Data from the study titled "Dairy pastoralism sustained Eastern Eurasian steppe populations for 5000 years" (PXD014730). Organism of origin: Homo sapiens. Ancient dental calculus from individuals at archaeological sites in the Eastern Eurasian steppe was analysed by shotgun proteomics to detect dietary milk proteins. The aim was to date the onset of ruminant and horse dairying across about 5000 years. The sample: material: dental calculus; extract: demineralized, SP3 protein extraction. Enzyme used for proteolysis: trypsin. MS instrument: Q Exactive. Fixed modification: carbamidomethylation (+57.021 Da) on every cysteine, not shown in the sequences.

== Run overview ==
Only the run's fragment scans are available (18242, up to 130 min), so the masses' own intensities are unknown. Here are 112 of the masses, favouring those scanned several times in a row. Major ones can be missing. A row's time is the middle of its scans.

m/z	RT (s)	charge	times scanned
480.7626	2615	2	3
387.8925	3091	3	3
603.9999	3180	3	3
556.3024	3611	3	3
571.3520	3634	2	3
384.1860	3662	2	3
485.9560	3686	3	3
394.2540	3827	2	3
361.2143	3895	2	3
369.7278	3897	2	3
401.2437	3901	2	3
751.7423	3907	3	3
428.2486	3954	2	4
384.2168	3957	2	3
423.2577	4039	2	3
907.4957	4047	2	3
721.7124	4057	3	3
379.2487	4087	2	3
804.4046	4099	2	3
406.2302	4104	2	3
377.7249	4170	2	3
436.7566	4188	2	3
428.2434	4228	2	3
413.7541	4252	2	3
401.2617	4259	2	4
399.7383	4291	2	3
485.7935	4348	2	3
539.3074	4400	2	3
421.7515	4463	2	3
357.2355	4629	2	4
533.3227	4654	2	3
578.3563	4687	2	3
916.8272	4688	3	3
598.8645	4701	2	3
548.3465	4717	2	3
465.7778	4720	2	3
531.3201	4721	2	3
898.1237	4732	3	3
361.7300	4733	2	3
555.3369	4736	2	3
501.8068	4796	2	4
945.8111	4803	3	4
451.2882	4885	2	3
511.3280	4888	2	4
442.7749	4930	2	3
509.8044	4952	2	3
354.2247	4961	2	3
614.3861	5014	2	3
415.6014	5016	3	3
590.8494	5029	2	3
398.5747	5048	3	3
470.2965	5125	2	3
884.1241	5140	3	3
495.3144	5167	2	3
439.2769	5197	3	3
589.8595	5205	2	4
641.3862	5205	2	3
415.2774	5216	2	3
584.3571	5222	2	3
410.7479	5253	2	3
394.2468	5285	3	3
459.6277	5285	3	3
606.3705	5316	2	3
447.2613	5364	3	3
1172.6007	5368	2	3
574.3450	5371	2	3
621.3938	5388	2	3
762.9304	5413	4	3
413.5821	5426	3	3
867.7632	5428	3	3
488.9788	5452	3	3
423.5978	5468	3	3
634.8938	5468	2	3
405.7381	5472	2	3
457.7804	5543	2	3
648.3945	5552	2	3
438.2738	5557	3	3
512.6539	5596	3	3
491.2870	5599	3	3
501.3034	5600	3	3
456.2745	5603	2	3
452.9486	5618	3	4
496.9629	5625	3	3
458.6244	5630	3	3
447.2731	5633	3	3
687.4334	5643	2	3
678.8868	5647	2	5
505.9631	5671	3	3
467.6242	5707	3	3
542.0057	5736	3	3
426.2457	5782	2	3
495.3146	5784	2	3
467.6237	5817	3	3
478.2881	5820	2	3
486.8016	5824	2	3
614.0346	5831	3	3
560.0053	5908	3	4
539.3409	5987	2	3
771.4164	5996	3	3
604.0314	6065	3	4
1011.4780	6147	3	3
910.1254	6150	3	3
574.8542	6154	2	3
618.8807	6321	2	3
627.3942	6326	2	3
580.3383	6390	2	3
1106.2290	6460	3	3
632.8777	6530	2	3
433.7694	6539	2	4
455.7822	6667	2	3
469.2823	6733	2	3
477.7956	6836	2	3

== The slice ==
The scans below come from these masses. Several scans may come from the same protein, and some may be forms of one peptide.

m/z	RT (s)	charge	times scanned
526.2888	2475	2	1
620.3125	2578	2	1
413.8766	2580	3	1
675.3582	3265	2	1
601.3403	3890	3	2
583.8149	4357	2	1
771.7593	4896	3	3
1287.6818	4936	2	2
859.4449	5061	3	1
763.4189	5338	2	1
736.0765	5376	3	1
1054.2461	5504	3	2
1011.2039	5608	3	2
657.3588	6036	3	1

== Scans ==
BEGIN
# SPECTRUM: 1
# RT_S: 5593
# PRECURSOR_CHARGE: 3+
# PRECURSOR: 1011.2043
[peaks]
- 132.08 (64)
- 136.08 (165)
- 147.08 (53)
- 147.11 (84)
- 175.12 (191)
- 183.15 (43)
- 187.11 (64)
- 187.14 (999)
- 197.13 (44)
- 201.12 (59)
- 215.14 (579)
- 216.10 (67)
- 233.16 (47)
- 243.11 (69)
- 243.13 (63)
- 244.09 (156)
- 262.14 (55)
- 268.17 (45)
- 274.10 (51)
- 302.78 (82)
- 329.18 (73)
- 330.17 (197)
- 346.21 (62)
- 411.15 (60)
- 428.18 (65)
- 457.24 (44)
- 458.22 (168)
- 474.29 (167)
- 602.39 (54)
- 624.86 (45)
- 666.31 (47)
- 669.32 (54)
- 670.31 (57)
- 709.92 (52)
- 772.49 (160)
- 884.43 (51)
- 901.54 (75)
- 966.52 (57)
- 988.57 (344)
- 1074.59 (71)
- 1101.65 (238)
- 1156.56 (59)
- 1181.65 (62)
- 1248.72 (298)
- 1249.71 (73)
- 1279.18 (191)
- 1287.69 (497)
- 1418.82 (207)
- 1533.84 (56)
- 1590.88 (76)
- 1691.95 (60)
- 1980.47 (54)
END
What it could be:
  TLNQPDSQLQLTTGN(deam)GLFLSEGLKLVDK via the M+1 peak: 0.45
  TLN(deam)QPDSQLQLTTGN(deam)GLFLSEGLKLVDK: 0.30
  TLNQ(deam)PDSQLQLTTGN(deam)GLFLSEGLKLVDK: 0.10
From: Alpha-1-antitrypsin (SERPINA1, P01009)
Assigned peaks for the leading candidate:
y1 +K	147.11
y2 +D	262.14
y4 +LV	474.29
y5 +K	602.39
y7 +GL	772.49
y8 +E	901.54
y9 +S	988.57
y10 +L	1101.65
y11 +F	1248.72
y11(2+)	624.86
y13 +GL	1418.82
y13(2+)	709.92
y14 +N(deam)	1533.84
y15 +G	1590.88
y22(2+)	1181.65
y24(2+) +PD	1287.69
b2 +TL	215.14
b3 +N	329.18
b4 +Q	457.24
b6 +PD	669.32
b2-H2O	197.13
a2	187.14
internal-LS	201.12
internal-SQ	216.10
internal-NQ	243.11
internal-TGN(deam)	274.10
internal-LSE	330.17
internal-QPDS	428.18

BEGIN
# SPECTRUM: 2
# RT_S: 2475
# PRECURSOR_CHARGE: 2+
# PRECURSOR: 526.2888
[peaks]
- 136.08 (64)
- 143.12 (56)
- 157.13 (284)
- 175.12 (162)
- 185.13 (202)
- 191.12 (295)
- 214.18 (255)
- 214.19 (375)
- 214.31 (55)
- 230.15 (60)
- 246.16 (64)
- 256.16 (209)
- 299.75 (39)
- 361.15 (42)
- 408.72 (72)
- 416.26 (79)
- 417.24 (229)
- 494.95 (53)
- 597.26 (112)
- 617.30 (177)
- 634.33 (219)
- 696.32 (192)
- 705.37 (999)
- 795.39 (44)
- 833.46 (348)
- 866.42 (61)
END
What it could be:
  AFKAW(diox)AVAR: 0.90
From: Albumin (ALB, P02768)
Assigned peaks:
y1 +R	175.12
y2 +A	246.16
y4 +AV	416.26
y5 +W(diox)	634.33
y6 +A	705.37
y7 +K	833.46
y7(2+)	417.24
y5-NH3	617.30
y7-NH3(2+)	408.72
a2	191.12
internal-AW(diox)A	361.15

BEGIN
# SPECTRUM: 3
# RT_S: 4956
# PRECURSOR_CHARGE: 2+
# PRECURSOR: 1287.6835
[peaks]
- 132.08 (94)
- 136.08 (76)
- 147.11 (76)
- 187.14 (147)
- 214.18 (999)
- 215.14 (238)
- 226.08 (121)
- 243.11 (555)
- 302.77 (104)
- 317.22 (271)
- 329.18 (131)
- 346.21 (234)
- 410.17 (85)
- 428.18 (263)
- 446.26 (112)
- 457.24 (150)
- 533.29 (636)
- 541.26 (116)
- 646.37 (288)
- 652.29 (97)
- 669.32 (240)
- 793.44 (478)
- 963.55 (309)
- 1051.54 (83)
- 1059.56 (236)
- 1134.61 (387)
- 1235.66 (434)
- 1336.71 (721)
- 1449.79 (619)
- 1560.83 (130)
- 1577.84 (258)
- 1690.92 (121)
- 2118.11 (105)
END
What it could be:
  TLNQPDSQLQLTTGNGLFLSEGLK: 0.90
From: Alpha-1-antitrypsin (SERPINA1, P01009)
Assigned peaks:
y1 +K	147.11
y3 +GL	317.22
y4 +E	446.26
y5 +S	533.29
y6 +L	646.37
y7 +F	793.44
y9 +GL	963.55
y11 +GN	1134.61
y12 +T	1235.66
y13 +T	1336.71
y14 +L	1449.79
y15 +Q	1577.84
y16 +L	1690.92
y20	2118.11
y20(2+)	1059.56
b2 +TL	215.14
b3 +N	329.18
b4 +Q	457.24
b6 +PD	669.32
y15-NH3	1560.83
b6-NH3	652.29
a2	187.14
internal-NQ	243.11
internal-QPDS	428.18
internal-PDSQL	541.26

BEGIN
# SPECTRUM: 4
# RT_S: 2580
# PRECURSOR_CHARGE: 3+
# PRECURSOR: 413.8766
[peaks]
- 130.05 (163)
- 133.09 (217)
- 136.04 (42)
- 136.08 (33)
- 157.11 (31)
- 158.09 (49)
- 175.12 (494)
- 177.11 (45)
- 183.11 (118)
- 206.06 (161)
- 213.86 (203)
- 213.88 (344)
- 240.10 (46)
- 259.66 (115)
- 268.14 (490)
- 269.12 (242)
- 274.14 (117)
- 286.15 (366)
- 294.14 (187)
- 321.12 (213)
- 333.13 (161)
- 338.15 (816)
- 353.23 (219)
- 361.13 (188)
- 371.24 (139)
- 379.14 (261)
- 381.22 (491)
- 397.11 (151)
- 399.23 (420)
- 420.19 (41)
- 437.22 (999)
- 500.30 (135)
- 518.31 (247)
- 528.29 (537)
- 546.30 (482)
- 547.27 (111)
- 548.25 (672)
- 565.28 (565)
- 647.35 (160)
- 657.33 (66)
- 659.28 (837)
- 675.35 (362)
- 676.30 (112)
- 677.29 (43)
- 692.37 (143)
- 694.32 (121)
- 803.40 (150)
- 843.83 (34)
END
What it could be:
  ERLFEQVM(diox)R: 0.90
From: Myeloperoxidase (MPO, P05164)
Assigned peaks:
y1 +R	175.12
y2 +M(diox)	338.15
y3 +V	437.22
y4 +Q	565.28
y5 +E	694.32
b2 +ER	286.15
b3 +L	399.23
b4 +F	546.30
b5 +E	675.35
b6 +Q	803.40
y1-H2O	157.11
y1-NH3	158.09
y2-NH3	321.12
y3-NH3	420.19
y4-H2O	547.27
y4-NH3	548.25
y5-NH3	677.29
b2-H2O	268.14
b2-NH3	269.12
b3-H2O	381.22
b4-H2O	528.29
b5-H2O	657.33
a3	371.24
a4	518.31
a5	647.35

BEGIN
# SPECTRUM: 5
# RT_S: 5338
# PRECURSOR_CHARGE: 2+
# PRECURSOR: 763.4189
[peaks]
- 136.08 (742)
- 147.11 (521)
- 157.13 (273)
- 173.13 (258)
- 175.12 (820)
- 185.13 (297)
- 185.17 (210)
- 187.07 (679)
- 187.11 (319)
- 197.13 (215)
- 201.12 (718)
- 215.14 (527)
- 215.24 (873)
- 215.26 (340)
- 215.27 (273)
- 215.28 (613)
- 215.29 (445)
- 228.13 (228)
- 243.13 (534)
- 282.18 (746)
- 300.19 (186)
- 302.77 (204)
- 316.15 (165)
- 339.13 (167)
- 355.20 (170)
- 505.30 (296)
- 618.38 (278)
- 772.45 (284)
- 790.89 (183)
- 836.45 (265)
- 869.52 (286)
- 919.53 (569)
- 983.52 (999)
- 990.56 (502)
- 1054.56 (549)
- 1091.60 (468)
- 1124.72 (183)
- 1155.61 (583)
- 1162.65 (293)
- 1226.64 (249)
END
What it could be:
  VSIATAFAM(ox)LSLGTK: 0.99
From: Alpha-1-antitrypsin (SERPINA1, P01009)
Assigned peaks:
y1 +K	147.11
y5	505.30
y6 +L	618.38
y8 +AM(ox)	836.45
y9 +F	983.52
y10 +A	1054.56
y11 +T	1155.61
y12 +A	1226.64
b2 +VS	187.11
b3 +I	300.19
y8-CH4SO	772.45
y9-CH4SO	919.53
y10-CH4SO	990.56
y11-CH4SO	1091.60
b3-H2O	282.18

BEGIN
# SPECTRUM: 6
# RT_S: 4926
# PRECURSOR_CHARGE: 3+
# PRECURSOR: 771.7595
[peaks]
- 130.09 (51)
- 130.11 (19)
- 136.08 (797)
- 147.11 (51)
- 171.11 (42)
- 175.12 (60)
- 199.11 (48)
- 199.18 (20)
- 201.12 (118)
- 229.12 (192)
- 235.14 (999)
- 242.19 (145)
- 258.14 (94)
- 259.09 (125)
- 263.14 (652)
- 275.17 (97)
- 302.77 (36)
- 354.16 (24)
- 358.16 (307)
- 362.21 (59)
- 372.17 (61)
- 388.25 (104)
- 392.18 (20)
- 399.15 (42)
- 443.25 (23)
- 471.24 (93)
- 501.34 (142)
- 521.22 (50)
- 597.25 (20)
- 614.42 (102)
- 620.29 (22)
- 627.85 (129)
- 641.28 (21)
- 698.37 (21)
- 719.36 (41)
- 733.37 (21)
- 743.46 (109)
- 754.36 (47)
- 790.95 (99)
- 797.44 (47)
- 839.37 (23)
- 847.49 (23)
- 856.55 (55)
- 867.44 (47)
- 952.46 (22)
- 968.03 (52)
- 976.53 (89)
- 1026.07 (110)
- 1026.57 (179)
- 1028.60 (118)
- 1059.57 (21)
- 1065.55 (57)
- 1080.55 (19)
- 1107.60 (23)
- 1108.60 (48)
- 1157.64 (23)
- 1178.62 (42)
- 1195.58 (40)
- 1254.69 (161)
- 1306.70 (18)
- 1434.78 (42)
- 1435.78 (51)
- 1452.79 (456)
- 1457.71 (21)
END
What it could be:
  VYVEELKPTPEGDLEILLQK: 0.99
From: Beta-lactoglobulin (LGB, P02754, Bos taurus), a common contaminant
Assigned peaks:
y1 +K	147.11
y2 +Q	275.17
y3 +L	388.25
y4 +L	501.34
y5 +I	614.42
y6 +E	743.46
y7 +L	856.55
y9 +GD	1028.60
y10 +E	1157.64
y11 +P	1254.69
y11(2+)	627.85
y13 +PT	1452.79
y14(2+) +K	790.95
y15(2+) +L	847.49
y17(2+) +EE	976.53
y18(2+) +V	1026.07
y19(2+) +Y	1107.60
b2 +VY	263.14
b3 +V	362.21
b5 +EE	620.29
b6 +L	733.37
b9 +KPT	1059.57
b13	1457.71
y1-NH3	130.09
y2-NH3	258.14
y13-H2O	1434.78
y13-NH3	1435.78
y17-NH3(2+)	968.03
a2	235.14
internal-PT-CO	171.11
internal-PT	199.11
internal-VE-CO	201.12
internal-VE	229.12
internal-LK	242.19
internal-EE	259.09
internal-EEL-H2O	354.16
internal-VEE	358.16
internal-EEL	372.17
internal-YVE	392.18
internal-PEGD	399.15
internal-VEEL	471.24
internal-YVEE	521.22
internal-PTPEGD	597.25
internal-PEGDLE	641.28
imm Y	136.08
y18(2+)+i	1026.57

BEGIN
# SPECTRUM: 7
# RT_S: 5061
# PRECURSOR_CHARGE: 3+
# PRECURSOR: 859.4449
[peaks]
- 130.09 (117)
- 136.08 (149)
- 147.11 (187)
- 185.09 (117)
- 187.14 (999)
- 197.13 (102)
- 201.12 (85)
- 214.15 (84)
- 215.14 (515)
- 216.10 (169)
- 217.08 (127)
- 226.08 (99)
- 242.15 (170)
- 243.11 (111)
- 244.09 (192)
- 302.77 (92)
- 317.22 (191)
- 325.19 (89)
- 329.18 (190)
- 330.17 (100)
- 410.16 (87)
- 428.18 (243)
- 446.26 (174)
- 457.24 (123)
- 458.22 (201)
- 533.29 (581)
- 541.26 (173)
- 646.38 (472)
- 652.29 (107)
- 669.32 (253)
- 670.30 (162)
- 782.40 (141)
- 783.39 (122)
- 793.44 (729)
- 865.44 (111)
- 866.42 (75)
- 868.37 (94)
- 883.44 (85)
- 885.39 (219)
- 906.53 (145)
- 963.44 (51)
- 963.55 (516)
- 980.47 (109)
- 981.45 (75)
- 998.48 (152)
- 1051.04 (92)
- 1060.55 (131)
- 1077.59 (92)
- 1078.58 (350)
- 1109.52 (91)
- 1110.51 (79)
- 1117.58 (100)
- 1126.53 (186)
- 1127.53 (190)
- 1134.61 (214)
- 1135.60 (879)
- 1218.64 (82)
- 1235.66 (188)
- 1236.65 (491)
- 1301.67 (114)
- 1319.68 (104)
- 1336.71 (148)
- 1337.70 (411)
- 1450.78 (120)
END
What it could be:
  TLNQ(deam)PDSQLQLTTGN(deam)GLFLSEGLK: 0.40
  TLN(deam)QPDSQLQLTTGN(deam)GLFLSEGLK: 0.30
  TLNQPDSQ(deam)LQLTTGN(deam)GLFLSEGLK: 0.25
The fragments leave the site open.
From: Alpha-1-antitrypsin (SERPINA1, P01009)
Assigned peaks for the leading candidate:
y1 +K	147.11
y3 +GL	317.22
y4 +E	446.26
y5 +S	533.29
y6 +L	646.38
y7 +F	793.44
y8 +L	906.53
y9 +G	963.55
y10 +N(deam)	1078.58
y11 +G	1135.60
y12 +T	1236.65
y13 +T	1337.70
y14 +L	1450.78
b2 +TL	215.14
b3 +N	329.18
b4 +Q(deam)	458.22
b6 +PD	670.30
b8 +SQ	885.39
b9 +L	998.48
b10 +Q	1126.53
y1-NH3	130.09
y11-H2O	1117.58
y12-H2O	1218.64
y13-H2O	1319.68
y20-H2O(2+)	1051.04
b2-H2O	197.13
b6-H2O	652.29
b8-NH3	868.37
b9-H2O	980.47
b9-NH3	981.45
b10-NH3	1109.52
a2	187.14
internal-LS	201.12
internal-QL-CO	214.15
internal-SQ	216.10
internal-SE	217.08
internal-QL	242.15
internal-NQ(deam)	244.09
internal-LSE	330.17
internal-PDSQ	428.18
internal-SQLQ	457.24
internal-PDSQL	541.26
internal-PDSQLQ	669.32
b10+i	1127.53

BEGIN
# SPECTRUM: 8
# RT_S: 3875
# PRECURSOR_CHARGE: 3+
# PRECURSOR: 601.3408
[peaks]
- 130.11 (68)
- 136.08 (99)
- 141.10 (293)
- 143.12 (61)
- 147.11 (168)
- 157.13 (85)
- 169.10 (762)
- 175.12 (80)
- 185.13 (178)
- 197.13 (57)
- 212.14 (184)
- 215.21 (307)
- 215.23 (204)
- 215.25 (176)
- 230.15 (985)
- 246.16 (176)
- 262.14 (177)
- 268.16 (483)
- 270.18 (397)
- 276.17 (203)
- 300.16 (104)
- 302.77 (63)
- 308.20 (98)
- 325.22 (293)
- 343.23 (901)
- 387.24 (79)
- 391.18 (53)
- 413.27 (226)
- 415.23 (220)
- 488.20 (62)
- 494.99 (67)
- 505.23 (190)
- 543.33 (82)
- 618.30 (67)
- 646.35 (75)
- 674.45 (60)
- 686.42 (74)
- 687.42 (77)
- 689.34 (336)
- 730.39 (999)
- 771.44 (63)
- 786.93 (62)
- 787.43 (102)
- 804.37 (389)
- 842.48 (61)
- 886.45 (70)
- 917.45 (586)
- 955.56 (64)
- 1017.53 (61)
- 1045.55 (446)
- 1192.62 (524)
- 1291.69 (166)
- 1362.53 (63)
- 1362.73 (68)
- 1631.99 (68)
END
What it could be:
  TKIPAVFKIDALNEN(deam)K: 0.99
From: Beta-lactoglobulin (LGB, P02754, Bos taurus), a common contaminant
Assigned peaks:
y1 +K	147.11
y2 +N(deam)	262.14
y3 +E	391.18
y4 +N	505.23
y5 +L	618.30
y6 +A	689.34
y7 +D	804.37
y8 +I	917.45
y9 +K	1045.55
y10 +F	1192.62
y11 +V	1291.69
y11(2+)	646.35
y12 +A	1362.73
y13(2+) +P	730.39
y14(2+) +I	786.93
b2 +TK	230.15
b3 +I	343.23
y4-NH3	488.20
y15-NH3(2+)	842.48
b2-H2O	212.14
b3-H2O	325.22
internal-PA-CO	141.10
internal-AL-CO	157.13
internal-PA	169.10
internal-AL	185.13
internal-PAV	268.16
internal-FK	276.17
internal-IDA	300.16
internal-PAVF	415.23
internal-PAVFK	543.33
y14(2+)+i	787.43

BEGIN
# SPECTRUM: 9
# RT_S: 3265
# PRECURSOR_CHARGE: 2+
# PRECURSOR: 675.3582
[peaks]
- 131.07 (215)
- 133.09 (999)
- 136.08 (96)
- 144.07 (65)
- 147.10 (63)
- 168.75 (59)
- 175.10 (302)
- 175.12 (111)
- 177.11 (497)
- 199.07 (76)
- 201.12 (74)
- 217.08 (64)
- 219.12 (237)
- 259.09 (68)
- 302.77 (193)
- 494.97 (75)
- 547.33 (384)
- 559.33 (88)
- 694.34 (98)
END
What it could be: none found

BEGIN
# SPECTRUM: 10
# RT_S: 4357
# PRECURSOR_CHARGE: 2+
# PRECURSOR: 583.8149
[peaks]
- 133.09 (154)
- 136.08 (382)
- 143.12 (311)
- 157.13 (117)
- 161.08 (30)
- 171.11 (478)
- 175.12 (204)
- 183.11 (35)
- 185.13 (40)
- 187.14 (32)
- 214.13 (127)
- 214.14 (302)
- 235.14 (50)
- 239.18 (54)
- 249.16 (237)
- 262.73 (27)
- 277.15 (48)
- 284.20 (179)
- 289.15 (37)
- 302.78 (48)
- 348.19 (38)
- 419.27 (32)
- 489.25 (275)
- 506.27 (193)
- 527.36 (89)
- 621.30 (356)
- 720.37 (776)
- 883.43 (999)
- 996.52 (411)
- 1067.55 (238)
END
What it could be:
  VALYVDW(diox)IR: 0.90
From: Myeloblastin (PRTN3, P24158)
Assigned peaks:
y1 +R	175.12
y3 +W(diox)I	506.27
y4 +D	621.30
y5 +V	720.37
y6 +Y	883.43
y7 +L	996.52
y8 +A	1067.55
b2 +VA	171.11
b3 +L	284.20
y3-NH3	489.25
a2	143.12
internal-AL-CO	157.13
internal-AL	185.13
internal-LY-CO	249.16
internal-LY	277.15
internal-ALY	348.19
imm Y	136.08

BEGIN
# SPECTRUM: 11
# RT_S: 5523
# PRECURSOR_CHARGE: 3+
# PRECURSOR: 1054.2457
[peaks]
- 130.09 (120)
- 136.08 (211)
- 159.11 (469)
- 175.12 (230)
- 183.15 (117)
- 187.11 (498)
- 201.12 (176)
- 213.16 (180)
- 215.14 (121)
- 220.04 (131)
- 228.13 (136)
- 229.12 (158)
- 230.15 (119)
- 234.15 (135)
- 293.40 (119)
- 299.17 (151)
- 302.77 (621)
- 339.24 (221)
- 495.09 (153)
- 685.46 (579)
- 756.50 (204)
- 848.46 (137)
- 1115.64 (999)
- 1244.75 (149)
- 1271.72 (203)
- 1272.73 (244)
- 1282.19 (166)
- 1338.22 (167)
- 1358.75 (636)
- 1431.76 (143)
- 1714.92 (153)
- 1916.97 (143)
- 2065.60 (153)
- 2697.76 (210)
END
What it could be:
  SVLGQLGITKVFSN(deam)GADLSGVTEEAPLKLSK via the M+1 peak: 0.85
From: Alpha-1-antitrypsin (SERPINA1, P01009)
Assigned peaks:
y2 +SK	234.15
y6	685.46
y7 +A	756.50
y10 +TEE	1115.64
y12 +GV	1271.72
y13 +S	1358.75
y17	1714.92
y19 +SN(deam)	1916.97
y26(2+)	1338.22
b2 +SV	187.11
y1-NH3	130.09
a2	159.11
internal-LS	201.12
internal-VL	213.16
internal-IT	215.14
internal-DL	229.12
internal-TK	230.15
internal-LGQ	299.17
internal-PLK	339.24
y12+i	1272.73

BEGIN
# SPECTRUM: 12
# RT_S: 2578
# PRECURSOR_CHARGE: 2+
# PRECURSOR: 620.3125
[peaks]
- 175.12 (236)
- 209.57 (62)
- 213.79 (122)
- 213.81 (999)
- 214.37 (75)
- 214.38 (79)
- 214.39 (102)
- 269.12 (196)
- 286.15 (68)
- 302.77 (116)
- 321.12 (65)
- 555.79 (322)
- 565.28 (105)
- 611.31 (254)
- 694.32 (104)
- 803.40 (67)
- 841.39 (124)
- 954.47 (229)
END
Same neutral mass as scan 4, in a different charge state and at about the same time. The peaks in common include scan 4's b2, b6, y1, y4 and y5.
What it could be:
  ERLFEQVM(diox)R: 0.90
From: Myeloperoxidase (MPO, P05164)
Assigned peaks:
y1 +R	175.12
y4 +QVM(diox)	565.28
y5 +E	694.32
y6 +F	841.39
y7 +L	954.47
y8(2+) +R	555.79
b2 +ER	286.15
b6	803.40
y2-NH3	321.12
b2-NH3	269.12
precursor-H2O(2+)	611.31

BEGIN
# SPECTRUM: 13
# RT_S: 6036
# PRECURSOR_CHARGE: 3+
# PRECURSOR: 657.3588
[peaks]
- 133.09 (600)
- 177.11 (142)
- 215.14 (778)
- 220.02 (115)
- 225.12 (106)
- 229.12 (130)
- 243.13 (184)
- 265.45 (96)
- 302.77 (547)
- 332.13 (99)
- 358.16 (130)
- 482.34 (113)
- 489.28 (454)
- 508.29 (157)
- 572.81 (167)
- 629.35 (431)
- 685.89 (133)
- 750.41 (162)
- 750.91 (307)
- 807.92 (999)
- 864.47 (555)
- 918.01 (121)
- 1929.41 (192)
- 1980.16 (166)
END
What it could be:
  ELEN(deam)LLLERQLEDARK: 0.90
From: Ankyrin repeat domain-containing protein 18A (ANKRD18A, Q8IVF6) (or a close relative)
Assigned peaks:
y4	489.28
y8(2+)	508.29
y9(2+) +E	572.81
y10(2+) +L	629.35
y11(2+) +L	685.89
y14(2+) +EN(deam)L	864.47
b2 +EL	243.13
b2-H2O	225.12
a2	215.14
internal-N(deam)L	229.12
internal-LEN(deam)	358.16

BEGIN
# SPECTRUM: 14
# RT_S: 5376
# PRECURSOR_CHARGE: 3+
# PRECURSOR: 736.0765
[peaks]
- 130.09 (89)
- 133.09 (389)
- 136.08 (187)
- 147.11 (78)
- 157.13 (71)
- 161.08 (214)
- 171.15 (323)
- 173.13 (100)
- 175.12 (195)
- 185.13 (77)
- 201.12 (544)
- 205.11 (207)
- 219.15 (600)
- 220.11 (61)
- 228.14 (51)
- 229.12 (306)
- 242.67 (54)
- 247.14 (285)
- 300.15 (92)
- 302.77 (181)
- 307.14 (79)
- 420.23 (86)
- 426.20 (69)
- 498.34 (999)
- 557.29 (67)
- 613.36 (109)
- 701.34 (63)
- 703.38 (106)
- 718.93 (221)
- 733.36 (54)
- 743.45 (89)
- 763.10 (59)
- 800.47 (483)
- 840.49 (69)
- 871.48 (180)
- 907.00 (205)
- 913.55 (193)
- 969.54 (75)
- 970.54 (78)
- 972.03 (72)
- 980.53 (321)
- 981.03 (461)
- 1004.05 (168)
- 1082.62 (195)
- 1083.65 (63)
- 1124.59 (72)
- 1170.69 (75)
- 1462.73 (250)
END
What it could be:
  VFFASW(diox)RVVLEGGIDPILR: 0.85
From: Myeloperoxidase (MPO, P05164)
Assigned peaks:
y1 +R	175.12
y4 +PIL	498.34
y5 +D	613.36
y8 +GGI	840.49
y9 +E	969.54
y10 +L	1082.62
y13(2+) +RVV	718.93
y15(2+) +SW(diox)	871.48
y16(2+) +A	907.00
y17(2+) +F	980.53
b2 +VF	247.14
b9	1124.59
y17-NH3(2+)	972.03
a2	219.15
internal-ID-CO	201.12
internal-GGI	228.14
internal-ID	229.12
internal-LEG	300.15
y9+i	970.54
y17(2+)+i	981.03

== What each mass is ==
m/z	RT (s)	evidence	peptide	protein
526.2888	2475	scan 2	AFKAW(diox)AVAR	ALB
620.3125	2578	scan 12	ERLFEQVM(diox)R	MPO
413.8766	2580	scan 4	ERLFEQVM(diox)R	MPO
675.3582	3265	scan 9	unknown	-
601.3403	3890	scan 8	TKIPAVFKIDALNEN(deam)K	LGB of Bos taurus, a contaminant
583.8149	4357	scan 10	VALYVDW(diox)IR	PRTN3
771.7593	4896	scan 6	VYVEELKPTPEGDLEILLQK	LGB of Bos taurus, a contaminant
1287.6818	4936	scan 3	TLNQPDSQLQLTTGNGLFLSEGLK	SERPINA1
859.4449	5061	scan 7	TLNQ(deam)PDSQLQLTTGN(deam)GLFLSEGLK (site uncertain)	SERPINA1
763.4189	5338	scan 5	VSIATAFAM(ox)LSLGTK	SERPINA1
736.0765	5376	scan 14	VFFASW(diox)RVVLEGGIDPILR	MPO
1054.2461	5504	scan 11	SVLGQLGITKVFSN(deam)GADLSGVTEEAPLKLSK via the M+1 peak	SERPINA1
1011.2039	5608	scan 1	TLNQPDSQLQLTTGN(deam)GLFLSEGLKLVDK via the M+1 peak (modification uncertain)	SERPINA1
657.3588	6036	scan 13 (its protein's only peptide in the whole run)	ELEN(deam)LLLERQLEDARK	ANKRD18A (or a close relative) (rests on one peptide)

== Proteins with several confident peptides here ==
- Scans 1, 3, 5, 7 and 11: 4 peptides of Alpha-1-antitrypsin (SERPINA1, P01009). These scans cover residues 79-93, 126-153 and 325-355 of its 418 residues.
- Scans 4, 12 and 14: 2 peptides of Myeloperoxidase (MPO, P05164). These scans cover residues 530-548 and 570-578 of its 745 residues.
- Scans 6 and 8: 2 peptides of Beta-lactoglobulin (LGB, P02754, Bos taurus), a common contaminant. These scans cover residues 57-76 and 92-107 of its 178 residues.